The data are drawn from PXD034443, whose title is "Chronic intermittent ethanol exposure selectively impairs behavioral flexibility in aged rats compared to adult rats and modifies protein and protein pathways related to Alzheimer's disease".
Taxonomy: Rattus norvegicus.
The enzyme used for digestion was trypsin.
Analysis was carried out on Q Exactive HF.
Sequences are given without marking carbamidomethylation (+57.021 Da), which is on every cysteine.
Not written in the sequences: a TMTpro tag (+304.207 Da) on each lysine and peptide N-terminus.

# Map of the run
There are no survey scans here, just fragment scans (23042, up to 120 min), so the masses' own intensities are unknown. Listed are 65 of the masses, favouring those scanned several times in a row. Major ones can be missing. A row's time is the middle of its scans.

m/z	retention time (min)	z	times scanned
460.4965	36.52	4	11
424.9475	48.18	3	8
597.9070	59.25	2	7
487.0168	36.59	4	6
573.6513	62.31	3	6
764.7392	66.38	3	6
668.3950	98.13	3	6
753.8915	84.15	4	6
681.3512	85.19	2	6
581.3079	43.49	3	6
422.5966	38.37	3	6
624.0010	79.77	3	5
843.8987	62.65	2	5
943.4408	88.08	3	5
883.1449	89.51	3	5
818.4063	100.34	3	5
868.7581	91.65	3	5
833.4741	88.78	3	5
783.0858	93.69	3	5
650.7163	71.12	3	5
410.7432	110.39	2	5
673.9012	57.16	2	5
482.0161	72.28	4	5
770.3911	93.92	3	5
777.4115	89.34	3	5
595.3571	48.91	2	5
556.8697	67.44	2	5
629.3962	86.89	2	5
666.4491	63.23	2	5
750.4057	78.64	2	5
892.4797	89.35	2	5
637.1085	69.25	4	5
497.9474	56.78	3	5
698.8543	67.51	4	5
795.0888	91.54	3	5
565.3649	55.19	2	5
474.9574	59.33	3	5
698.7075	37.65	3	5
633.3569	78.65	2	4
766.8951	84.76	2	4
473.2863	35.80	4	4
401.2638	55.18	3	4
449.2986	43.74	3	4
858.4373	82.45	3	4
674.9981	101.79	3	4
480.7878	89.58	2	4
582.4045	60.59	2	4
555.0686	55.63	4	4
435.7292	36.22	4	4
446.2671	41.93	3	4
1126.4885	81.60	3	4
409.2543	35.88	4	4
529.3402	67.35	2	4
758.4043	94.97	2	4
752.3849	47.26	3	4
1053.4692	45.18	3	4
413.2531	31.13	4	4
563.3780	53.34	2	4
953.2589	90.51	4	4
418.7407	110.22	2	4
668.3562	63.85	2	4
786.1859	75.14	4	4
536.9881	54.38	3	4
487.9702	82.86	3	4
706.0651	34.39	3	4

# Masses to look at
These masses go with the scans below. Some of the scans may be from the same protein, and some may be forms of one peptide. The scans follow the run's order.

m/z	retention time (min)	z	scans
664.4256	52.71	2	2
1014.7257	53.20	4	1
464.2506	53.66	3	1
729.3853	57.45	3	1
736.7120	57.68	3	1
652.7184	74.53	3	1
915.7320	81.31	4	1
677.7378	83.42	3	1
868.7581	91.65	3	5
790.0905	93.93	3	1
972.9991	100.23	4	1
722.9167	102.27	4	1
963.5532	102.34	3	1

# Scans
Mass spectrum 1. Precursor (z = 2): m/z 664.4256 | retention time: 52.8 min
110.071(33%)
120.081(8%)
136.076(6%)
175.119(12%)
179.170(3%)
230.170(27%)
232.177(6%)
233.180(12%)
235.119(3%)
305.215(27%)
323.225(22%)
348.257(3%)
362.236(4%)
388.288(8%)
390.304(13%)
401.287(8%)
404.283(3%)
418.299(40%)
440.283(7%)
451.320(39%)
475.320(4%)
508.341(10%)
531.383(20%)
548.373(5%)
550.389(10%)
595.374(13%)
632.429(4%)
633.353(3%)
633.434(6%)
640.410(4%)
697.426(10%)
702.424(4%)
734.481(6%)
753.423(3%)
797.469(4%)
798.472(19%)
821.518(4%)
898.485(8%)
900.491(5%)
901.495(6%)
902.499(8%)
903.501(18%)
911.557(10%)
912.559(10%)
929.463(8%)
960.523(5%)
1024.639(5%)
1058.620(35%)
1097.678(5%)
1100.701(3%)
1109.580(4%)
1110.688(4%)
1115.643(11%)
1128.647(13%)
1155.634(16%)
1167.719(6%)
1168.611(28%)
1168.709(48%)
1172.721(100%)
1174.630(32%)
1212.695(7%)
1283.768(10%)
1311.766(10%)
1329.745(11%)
Peak assignments:
- 451.320: y1
- 508.341: y2
- 595.374: y3
- 797.469: y5
- 418.299: b1
- 531.383: b2
- 632.429: b3
- 390.304: a1
- 305.215: whole tag
Best candidate: LLTTSGK (99%)
From: Leucine zipper putative tumor suppressor 3 (Lzts3, Q8K1Q4)

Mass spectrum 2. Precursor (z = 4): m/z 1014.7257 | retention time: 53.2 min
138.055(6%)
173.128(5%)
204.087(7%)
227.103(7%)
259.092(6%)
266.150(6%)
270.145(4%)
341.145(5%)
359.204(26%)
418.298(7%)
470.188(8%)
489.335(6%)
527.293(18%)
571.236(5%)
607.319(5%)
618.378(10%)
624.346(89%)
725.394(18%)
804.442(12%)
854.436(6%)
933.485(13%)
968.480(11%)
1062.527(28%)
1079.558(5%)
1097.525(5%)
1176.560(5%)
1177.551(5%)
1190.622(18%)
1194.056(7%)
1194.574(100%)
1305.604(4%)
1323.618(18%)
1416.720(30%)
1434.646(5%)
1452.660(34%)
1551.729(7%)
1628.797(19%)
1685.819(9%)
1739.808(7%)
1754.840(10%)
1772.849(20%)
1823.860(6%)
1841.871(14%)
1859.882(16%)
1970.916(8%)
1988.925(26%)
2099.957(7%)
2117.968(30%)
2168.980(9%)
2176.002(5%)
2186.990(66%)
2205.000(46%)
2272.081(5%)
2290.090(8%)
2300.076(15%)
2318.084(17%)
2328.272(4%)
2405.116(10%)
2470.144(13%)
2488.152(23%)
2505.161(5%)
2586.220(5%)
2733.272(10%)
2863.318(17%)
Peak assignments: no ion series assigned
Best candidate: unassigned

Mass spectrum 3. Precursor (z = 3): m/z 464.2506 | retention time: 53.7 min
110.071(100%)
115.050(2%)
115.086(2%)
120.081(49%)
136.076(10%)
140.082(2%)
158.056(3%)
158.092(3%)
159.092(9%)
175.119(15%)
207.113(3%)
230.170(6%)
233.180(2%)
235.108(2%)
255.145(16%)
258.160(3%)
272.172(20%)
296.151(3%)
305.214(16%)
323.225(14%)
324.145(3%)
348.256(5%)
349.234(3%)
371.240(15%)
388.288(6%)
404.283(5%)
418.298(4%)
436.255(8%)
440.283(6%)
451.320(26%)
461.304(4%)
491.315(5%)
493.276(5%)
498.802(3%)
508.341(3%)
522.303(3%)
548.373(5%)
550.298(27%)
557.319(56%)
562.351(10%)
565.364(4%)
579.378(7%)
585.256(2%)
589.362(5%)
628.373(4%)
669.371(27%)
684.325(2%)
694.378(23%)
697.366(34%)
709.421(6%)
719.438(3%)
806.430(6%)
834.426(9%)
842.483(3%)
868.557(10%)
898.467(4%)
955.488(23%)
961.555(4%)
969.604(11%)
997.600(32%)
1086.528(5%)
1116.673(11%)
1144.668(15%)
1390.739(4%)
Peak assignments:
- 175.119: y1
- 272.172: y2
- 371.240: y3
- 557.319: y4
- 694.378: y5
- 898.467: y7
- 955.488: y8
- 436.255: b1
- 493.276: b2
- 550.298: b3
- 697.366: b4
- 834.426: b5
- 158.092: y1-NH3
- 255.145: y2-NH3
- 522.303: a3
- 669.371: a4
- 806.430: a5
- 1390.739: precursor
- 115.050: internal GG
- 296.151: internal HW-CO
- 324.145: internal HW
- 110.071: imm. H
- 120.081: imm. F
- 159.092: imm. W
- 305.214: whole tag
Best candidate: MGGFHWVPR (99%)
From: Transcription elongation factor A like 5 (Tceal5, M0RDJ7)

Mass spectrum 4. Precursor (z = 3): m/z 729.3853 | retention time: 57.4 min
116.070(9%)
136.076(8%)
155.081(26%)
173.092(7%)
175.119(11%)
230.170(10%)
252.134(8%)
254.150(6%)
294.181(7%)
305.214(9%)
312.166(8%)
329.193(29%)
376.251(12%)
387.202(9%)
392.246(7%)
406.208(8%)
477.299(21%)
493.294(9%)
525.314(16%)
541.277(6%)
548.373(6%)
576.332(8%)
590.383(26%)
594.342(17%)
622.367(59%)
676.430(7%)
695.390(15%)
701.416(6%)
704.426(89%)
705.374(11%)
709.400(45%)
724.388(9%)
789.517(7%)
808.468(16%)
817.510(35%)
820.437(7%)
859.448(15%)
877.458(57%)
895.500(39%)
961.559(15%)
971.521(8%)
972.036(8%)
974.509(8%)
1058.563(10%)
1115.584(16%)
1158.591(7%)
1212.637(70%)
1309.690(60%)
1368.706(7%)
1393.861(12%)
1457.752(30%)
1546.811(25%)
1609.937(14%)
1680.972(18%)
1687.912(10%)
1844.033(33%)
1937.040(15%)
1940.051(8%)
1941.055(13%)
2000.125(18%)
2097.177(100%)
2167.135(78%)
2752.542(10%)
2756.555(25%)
Peak assignments:
- 175.119: y1
- 329.193: y3
- 525.314: y5
- 622.367: y6
- 709.400: y7
- 808.468: y8
- 895.500: y9
- 1058.563: y10
- 1115.584: y11
- 1212.637: y12
- 1309.690: y13
- 392.246: b1
- 493.294: b2
- 594.342: b3
- 820.437: b5
- 877.458: b6
- 974.509: b7
- 312.166: y3-NH3
- 576.332: b3-H2O
- 705.374: b4-H2O
- 859.448: b6-H2O
- 252.134: internal PGP
- 254.150: internal VPG
- 294.181: internal PPV
- 406.208: internal PGPPG
- 136.076: imm. Y
- 305.214: whole tag
Best candidate: STTEPGPPGYSVSPPVPGR (99%)
From: Hepatic and glial cell adhesion molecule (Hepacam, A0A8I6B3X3)

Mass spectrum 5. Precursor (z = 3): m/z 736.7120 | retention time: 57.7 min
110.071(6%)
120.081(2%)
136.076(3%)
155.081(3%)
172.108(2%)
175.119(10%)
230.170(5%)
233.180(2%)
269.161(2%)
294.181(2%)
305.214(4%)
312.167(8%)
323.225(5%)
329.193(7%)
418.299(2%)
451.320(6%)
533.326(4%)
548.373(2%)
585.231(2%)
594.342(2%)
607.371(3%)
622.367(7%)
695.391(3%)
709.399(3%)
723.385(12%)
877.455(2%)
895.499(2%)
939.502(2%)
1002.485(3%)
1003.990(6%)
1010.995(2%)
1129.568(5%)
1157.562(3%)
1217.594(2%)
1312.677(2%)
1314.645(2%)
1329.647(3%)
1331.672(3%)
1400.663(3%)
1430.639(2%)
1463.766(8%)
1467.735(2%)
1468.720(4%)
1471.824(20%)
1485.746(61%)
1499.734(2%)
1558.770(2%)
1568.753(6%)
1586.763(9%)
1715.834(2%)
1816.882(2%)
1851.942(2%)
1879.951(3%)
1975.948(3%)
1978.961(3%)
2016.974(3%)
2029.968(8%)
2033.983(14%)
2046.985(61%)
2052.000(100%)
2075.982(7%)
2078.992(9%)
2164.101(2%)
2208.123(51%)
Peak assignments: no ion series assigned
Best candidate: not identified

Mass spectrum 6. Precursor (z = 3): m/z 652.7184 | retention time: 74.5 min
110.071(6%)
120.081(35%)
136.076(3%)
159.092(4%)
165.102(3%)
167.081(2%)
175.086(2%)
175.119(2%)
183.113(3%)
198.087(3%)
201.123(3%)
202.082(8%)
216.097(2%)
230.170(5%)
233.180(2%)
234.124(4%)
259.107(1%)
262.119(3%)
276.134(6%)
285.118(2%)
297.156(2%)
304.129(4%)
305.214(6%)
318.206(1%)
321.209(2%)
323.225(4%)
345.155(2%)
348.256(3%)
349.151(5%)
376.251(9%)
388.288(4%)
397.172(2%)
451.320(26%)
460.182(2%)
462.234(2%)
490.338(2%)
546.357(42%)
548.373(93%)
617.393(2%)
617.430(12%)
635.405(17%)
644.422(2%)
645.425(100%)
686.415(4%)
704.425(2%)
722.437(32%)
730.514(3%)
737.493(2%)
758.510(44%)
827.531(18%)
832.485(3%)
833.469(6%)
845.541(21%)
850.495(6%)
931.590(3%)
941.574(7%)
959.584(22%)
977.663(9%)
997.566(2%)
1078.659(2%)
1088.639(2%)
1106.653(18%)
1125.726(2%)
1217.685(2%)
Peak assignments:
- 451.320: y1
- 548.373: y2
- 635.405: y3
- 318.206: y3++
- 722.437: y4
- 850.495: y5
- 997.566: y6
- 376.251: b1
- 546.357: b3
- 645.425: b4
- 758.510: b5
- 845.541: b6
- 959.584: b7
- 1106.653: b8
- 617.393: y3-H2O
- 704.425: y4-H2O
- 832.485: y5-H2O
- 833.469: y5-NH3
- 827.531: b6-H2O
- 941.574: b7-H2O
- 1088.639: b8-H2O
- 1217.685: b9-NH3
- 348.256: a1
- 617.430: a4
- 730.514: a5
- 931.590: a7
- 1078.659: a8
- 183.113: internal IS-H2O
- 198.087: internal QS-H2O
- 201.123: internal IS
- 202.082: internal SN
- 216.097: internal QS
- 234.124: internal NF-CO
- 262.119: internal NF
- 276.134: internal FQ
- 349.151: internal SNF
- 462.234: internal ISNF
- 120.081: imm. F
- 305.214: whole tag
Best candidate: ALGVISNFQSSPK (99%)
From: Transmembrane and coiled-coil domain family 1 (Tmcc1, D3ZH14)

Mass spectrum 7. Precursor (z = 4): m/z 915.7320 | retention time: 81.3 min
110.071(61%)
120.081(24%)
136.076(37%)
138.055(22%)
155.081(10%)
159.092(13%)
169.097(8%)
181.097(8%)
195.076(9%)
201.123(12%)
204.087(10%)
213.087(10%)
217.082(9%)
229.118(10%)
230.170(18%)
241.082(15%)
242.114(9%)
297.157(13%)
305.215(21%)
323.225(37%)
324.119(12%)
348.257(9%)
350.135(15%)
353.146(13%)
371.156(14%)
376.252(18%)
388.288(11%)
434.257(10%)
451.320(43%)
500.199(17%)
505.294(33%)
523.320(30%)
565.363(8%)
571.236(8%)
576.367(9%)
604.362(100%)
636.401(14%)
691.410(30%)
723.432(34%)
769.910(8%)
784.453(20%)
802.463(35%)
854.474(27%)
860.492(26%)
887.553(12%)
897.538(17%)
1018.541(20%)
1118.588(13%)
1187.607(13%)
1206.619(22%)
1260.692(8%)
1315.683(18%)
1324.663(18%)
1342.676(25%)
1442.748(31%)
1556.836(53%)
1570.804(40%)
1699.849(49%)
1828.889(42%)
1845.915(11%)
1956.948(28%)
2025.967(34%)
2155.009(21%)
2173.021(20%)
Peak assignments:
- 451.320: y1
- 565.363: y2
- 636.401: y3
- 723.432: y4
- 860.492: y5
- 1260.692: y9
- 1556.836: y12
- 1324.663: y23++
- 434.257: b1
- 505.294: b2
- 604.362: b3
- 802.463: b5
- 1442.748: y11-NH3
- 769.910: y12-H2O++
- 784.453: b5-H2O
- 897.538: b6-H2O
- 576.367: a3
- 242.114: internal PGS
- 297.157: internal PAQ
- 350.135: internal SFD
- 371.156: internal PGSE
- 500.199: internal PGSEE
- 571.236: internal PGSEEA
- 110.071: imm. H
- 120.081: imm. F
- 305.215: whole tag
Best candidate: EAVPTLPGSEEAGVSFDLPAQADTLHSANK (90%)
From: WASH complex subunit 2 (Washc2, Q80X08)

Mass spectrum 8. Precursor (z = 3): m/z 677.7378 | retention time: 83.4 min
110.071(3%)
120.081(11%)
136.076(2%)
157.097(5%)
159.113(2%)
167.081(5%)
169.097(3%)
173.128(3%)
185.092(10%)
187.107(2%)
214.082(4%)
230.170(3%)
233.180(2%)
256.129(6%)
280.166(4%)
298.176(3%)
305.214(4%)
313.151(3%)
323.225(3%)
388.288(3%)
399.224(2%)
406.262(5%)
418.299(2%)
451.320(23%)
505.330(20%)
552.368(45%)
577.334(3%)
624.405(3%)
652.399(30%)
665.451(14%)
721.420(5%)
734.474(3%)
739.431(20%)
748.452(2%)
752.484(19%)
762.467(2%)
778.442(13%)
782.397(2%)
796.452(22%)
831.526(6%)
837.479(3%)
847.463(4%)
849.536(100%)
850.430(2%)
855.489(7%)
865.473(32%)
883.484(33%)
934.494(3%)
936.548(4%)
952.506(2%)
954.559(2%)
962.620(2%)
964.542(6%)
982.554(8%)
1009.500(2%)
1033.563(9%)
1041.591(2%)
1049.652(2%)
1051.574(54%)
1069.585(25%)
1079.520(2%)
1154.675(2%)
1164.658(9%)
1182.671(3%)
Peak assignments:
- 451.320: y1
- 552.368: y2
- 665.451: y3
- 752.484: y4
- 849.536: y5
- 962.620: y6
- 1049.652: y7
- 406.262: b1
- 505.330: b2
- 652.399: b3
- 739.431: b4
- 796.452: b5
- 883.484: b6
- 982.554: b7
- 1069.585: b8
- 1182.671: b9
- 734.474: y4-H2O
- 831.526: y5-H2O
- 721.420: b4-H2O
- 778.442: b5-H2O
- 865.473: b6-H2O
- 964.542: b7-H2O
- 1051.574: b8-H2O
- 1164.658: b9-H2O
- 624.405: a3
- 855.489: a6
- 954.559: a7
- 1041.591: a8
- 1154.675: a9
- 157.097: internal PS-CO
- 159.113: internal SV-CO
- 167.081: internal PS-H2O
- 169.097: internal SV-H2O
- 185.092: internal PS
- 187.107: internal SV
- 280.166: internal SIP-H2O
- 298.176: internal SIP
- 399.224: internal PSIT
- 120.081: imm. F
- 305.214: whole tag
Best candidate: TVFSGSVSIPSITK (99%)
From: Serine/threonine-protein kinase MRCK alpha (Cdc42bpa, O54874)

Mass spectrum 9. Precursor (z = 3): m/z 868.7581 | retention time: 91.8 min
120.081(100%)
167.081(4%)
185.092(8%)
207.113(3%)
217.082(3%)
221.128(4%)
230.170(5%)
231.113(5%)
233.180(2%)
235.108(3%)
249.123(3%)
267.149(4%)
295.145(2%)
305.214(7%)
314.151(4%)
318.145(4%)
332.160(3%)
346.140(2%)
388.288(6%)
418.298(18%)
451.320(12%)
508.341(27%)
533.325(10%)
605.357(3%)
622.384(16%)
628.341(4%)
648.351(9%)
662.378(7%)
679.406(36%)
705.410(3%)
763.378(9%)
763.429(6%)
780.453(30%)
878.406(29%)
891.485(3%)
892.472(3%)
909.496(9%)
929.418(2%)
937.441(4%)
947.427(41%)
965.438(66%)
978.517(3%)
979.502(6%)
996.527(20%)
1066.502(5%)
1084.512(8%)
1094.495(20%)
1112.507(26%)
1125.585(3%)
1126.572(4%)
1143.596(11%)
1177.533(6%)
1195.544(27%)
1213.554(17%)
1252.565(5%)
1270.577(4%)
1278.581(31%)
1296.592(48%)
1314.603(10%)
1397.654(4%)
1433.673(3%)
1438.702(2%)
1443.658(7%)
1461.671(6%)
Peak assignments:
- 451.320: y1
- 508.341: y2
- 622.384: y3
- 679.406: y4
- 780.453: y5
- 909.496: y6
- 996.527: y7
- 1143.596: y8
- 418.298: b1
- 533.325: b2
- 648.351: b3
- 763.378: b4
- 878.406: b5
- 965.438: b6
- 1112.507: b7
- 1213.554: b8
- 1314.603: b9
- 1461.671: b10
- 605.357: y3-NH3
- 662.378: y4-NH3
- 763.429: y5-NH3
- 891.485: y6-H2O
- 892.472: y6-NH3
- 978.517: y7-H2O
- 979.502: y7-NH3
- 1125.585: y8-H2O
- 1126.572: y8-NH3
- 947.427: b6-H2O
- 1094.495: b7-H2O
- 1195.544: b8-H2O
- 1296.592: b9-H2O
- 1443.658: b10-H2O
- 937.441: a6
- 1084.512: a7
- 1433.673: a10
- 207.113: internal SF-CO
- 217.082: internal SE
- 221.128: internal FT-CO
- 231.113: internal FT-H2O
- 235.108: internal SF
- 249.123: internal FT
- 267.149: internal FF-CO
- 295.145: internal FF
- 120.081: imm. F
- 305.214: whole tag
Best candidate: IN[Deamidated]DDDSFTTFFSETGNGK (99%)
From: Tubulin alpha-8 chain (Tuba8, Q6AY56)

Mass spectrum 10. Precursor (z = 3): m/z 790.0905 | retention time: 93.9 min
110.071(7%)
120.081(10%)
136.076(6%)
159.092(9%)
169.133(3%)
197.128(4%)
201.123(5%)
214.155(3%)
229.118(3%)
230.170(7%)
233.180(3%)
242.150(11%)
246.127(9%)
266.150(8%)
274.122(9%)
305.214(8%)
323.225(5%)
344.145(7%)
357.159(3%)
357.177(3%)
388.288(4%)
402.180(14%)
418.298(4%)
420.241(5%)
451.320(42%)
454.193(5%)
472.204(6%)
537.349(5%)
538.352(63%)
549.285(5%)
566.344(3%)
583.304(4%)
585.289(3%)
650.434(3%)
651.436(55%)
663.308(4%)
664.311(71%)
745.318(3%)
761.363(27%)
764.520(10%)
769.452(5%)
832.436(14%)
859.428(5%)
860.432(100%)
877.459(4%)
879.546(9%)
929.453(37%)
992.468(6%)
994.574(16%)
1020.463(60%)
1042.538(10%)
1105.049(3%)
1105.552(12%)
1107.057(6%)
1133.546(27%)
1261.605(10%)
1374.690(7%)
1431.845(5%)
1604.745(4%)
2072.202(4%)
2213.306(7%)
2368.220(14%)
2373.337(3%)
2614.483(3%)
Peak assignments:
- 451.320: y1
- 538.352: y2
- 651.436: y3
- 764.520: y4
- 879.546: y5
- 994.574: y6
- 420.241: b1
- 549.285: b2
- 664.311: b3
- 761.363: b4
- 860.432: b5
- 1020.463: b6
- 1133.546: b7
- 1261.605: b8
- 1374.690: b9
- 1604.745: b11
- 832.436: a5
- 992.468: a6
- 1105.552: a7
- 169.133: internal PV-CO
- 197.128: internal PV
- 201.123: internal LS
- 214.155: internal LQ-CO
- 229.118: internal LD
- 242.150: internal LQ
- 246.127: internal CL-CO
- 274.122: internal CL
- 344.145: internal LDD
- 357.159: internal PVC
- 357.177: internal QLD
- 402.180: internal CLQ
- 472.204: internal QLDD
- 305.214: whole tag
Best candidate: DEDPVCLQLDDILSK (99%)
From: Thioredoxin-like protein (Txnl4b, F7FL88)

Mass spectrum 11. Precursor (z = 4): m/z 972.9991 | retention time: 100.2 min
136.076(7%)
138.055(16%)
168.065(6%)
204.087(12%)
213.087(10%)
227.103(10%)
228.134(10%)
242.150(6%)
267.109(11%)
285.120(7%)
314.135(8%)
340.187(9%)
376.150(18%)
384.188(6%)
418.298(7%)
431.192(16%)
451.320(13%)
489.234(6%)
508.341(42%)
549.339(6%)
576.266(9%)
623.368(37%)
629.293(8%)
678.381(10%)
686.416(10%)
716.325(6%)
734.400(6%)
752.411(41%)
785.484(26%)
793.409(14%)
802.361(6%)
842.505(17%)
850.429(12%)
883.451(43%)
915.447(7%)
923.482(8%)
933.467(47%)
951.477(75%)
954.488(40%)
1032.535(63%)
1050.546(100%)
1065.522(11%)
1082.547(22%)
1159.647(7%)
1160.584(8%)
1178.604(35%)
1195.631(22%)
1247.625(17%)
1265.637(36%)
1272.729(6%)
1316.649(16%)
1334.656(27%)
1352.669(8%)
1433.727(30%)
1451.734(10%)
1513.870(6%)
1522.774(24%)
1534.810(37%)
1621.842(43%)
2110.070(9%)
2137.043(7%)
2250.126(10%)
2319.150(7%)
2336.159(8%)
Peak assignments:
- 451.320: y1
- 508.341: y2
- 623.368: y3
- 752.411: y4
- 883.451: y5
- 954.488: y6
- 1082.547: y7
- 1195.631: y8
- 1534.810: y11
- 2110.070: y16
- 418.298: b1
- 549.339: b2
- 678.381: b3
- 793.409: b4
- 850.429: b5
- 951.477: b6
- 1050.546: b7
- 1178.604: b8
- 1265.637: b9
- 1352.669: b10
- 1451.734: b11
- 1522.774: b12
- 1621.842: b13
- 734.400: y4-H2O
- 1065.522: y7-NH3
- 933.467: b6-H2O
- 1032.535: b7-H2O
- 1160.584: b8-H2O
- 1247.625: b9-H2O
- 1334.656: b10-H2O
- 1433.727: b11-H2O
- 2137.043: b18-H2O
- 2250.126: b19-H2O
- 923.482: a6
- 213.087: internal PD
- 227.103: internal PE
- 228.134: internal VQ
- 242.150: internal LQ
- 314.135: internal TPD
- 340.187: internal PEI
- 376.150: internal PDY
- 489.234: internal PDYI
- 576.266: internal PDYIS
- 136.076: imm. Y
Best candidate: LMEDGTVQSSVAVGTPDYISPEILQAMEDGK (99%)
From: Serine/threonine-protein kinase MRCK alpha (Cdc42bpa, O54874)

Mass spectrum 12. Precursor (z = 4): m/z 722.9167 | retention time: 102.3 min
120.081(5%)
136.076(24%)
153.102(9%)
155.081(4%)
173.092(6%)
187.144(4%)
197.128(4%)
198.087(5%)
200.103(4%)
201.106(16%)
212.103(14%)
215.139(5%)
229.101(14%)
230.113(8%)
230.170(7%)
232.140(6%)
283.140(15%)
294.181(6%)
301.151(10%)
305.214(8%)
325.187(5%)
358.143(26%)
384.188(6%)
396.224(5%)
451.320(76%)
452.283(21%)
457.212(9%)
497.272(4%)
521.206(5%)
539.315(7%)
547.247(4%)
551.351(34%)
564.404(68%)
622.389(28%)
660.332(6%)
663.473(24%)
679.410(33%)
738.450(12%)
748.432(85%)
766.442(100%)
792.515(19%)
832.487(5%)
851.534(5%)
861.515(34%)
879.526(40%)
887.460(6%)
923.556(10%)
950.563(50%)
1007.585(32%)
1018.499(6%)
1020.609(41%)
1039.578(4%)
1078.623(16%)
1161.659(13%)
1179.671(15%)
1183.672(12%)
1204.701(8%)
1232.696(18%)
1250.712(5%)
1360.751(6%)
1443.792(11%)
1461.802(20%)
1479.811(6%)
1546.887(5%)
Peak assignments:
- 451.320: y1
- 564.404: y2
- 663.473: y3
- 792.515: y4
- 923.556: y5
- 1020.609: y6
- 1183.672: y7
- 452.283: b1
- 551.351: b2
- 622.389: b3
- 679.410: b4
- 766.442: b5
- 879.526: b6
- 950.563: b7
- 1007.585: b8
- 1078.623: b9
- 1179.671: b10
- 1250.712: b11
- 1479.811: b13
- 748.432: b5-H2O
- 861.515: b6-H2O
- 1161.659: b10-H2O
- 1232.696: b11-H2O
- 1360.751: b12-H2O
- 1461.802: b13-H2O
- 738.450: a5
- 851.534: a6
- 155.081: internal AT-H2O
- 173.092: internal AT
- 187.144: internal TI-CO
- 197.128: internal TI-H2O
- 200.103: internal AQ
- 201.106: internal PM-CO
- 212.103: internal QT-H2O
- 215.139: internal TI
- 229.101: internal PM
- 230.113: internal QT
- 283.140: internal TAQ-H2O
- 301.151: internal TAQ
- 358.143: internal PME
- 457.212: internal PMEV
- 521.206: internal YPME
- 120.081: imm. F
- 136.076: imm. Y
- 305.214: whole tag
Best candidate: FVAGSLAGATAQTIIYPMEVLK (99%)
From: Mitochondrial adenyl nucleotide antiporter SLC25A23 (Slc25a23, M0R4V4)

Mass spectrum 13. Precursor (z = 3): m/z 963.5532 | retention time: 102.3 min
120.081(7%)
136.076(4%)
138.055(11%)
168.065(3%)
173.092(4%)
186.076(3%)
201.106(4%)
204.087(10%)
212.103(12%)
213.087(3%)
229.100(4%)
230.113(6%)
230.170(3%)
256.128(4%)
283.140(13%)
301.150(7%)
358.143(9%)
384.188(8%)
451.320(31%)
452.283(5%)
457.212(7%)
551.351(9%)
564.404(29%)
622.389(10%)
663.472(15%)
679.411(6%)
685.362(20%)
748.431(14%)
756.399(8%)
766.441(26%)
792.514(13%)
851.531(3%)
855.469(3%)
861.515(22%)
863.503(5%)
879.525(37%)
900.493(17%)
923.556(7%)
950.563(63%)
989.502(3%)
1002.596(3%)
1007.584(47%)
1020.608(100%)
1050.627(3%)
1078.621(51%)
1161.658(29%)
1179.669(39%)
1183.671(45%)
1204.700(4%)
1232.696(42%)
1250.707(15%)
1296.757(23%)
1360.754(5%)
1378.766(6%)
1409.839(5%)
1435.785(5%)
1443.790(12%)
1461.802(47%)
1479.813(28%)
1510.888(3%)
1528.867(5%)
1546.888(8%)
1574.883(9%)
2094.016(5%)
Same neutral mass as scan 12, in a different charge state and at about the same time. Shared peaks include scan 12's b13, y1, y2, y3, y4, y5, y6 and y7.
Peak assignments:
- 451.320: y1
- 564.404: y2
- 663.472: y3
- 792.514: y4
- 923.556: y5
- 1020.608: y6
- 1183.671: y7
- 1296.757: y8
- 1409.839: y9
- 1510.888: y10
- 452.283: b1
- 551.351: b2
- 622.389: b3
- 679.411: b4
- 766.441: b5
- 879.525: b6
- 950.563: b7
- 1007.584: b8
- 1078.621: b9
- 1179.669: b10
- 1250.707: b11
- 1378.766: b12
- 1479.813: b13
- 1002.596: y6-H2O
- 748.431: b5-H2O
- 861.515: b6-H2O
- 1161.658: b10-H2O
- 1232.696: b11-H2O
- 1360.754: b12-H2O
- 1461.802: b13-H2O
- 1574.883: b14-H2O
- 851.531: a6
- 1050.627: a9
- 173.092: internal AT
- 201.106: internal PM-CO
- 212.103: internal QT-H2O
- 229.100: internal PM
- 230.113: internal QT
- 283.140: internal TAQ-H2O
- 301.150: internal TAQ
- 358.143: internal PME
- 457.212: internal PMEV
- 120.081: imm. F
- 136.076: imm. Y
Best candidate: FVAGSLAGATAQTIIYPMEVLK (99%)
From: Mitochondrial adenyl nucleotide antiporter SLC25A23 (Slc25a23, M0R4V4)

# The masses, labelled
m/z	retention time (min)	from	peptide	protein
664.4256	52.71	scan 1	LLTTSGK	Lzts3
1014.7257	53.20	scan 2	unlabelled	-
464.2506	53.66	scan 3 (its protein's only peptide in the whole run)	MGGFHWVPR	Tceal5 (rests on one peptide)
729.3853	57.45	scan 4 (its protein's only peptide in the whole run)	STTEPGPPGYSVSPPVPGR	Hepacam (rests on one peptide)
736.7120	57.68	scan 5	unlabelled	-
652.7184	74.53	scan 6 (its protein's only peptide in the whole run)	ALGVISNFQSSPK	Tmcc1 (rests on one peptide)
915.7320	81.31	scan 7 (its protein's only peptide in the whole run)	EAVPTLPGSEEAGVSFDLPAQADTLHSANK	Washc2 (rests on one peptide)
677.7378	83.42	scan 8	TVFSGSVSIPSITK	Cdc42bpa
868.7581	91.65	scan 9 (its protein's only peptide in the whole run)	IN[Deamidated]DDDSFTTFFSETGNGK	Tuba8 (rests on one peptide)
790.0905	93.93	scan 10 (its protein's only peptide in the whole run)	DEDPVCLQLDDILSK	Txnl4b (rests on one peptide)
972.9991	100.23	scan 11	LMEDGTVQSSVAVGTPDYISPEILQAMEDGK	Cdc42bpa
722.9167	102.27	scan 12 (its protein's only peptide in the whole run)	FVAGSLAGATAQTIIYPMEVLK	Slc25a23 (rests on one peptide)
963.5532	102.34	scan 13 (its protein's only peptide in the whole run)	FVAGSLAGATAQTIIYPMEVLK	Slc25a23 (rests on one peptide)

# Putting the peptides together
- Scans 8 and 11: 2 peptides of Serine/threonine-protein kinase MRCK alpha (Cdc42bpa, O54874). These scans cover residues 226-256 and 1606-1619 of its 1732 residues.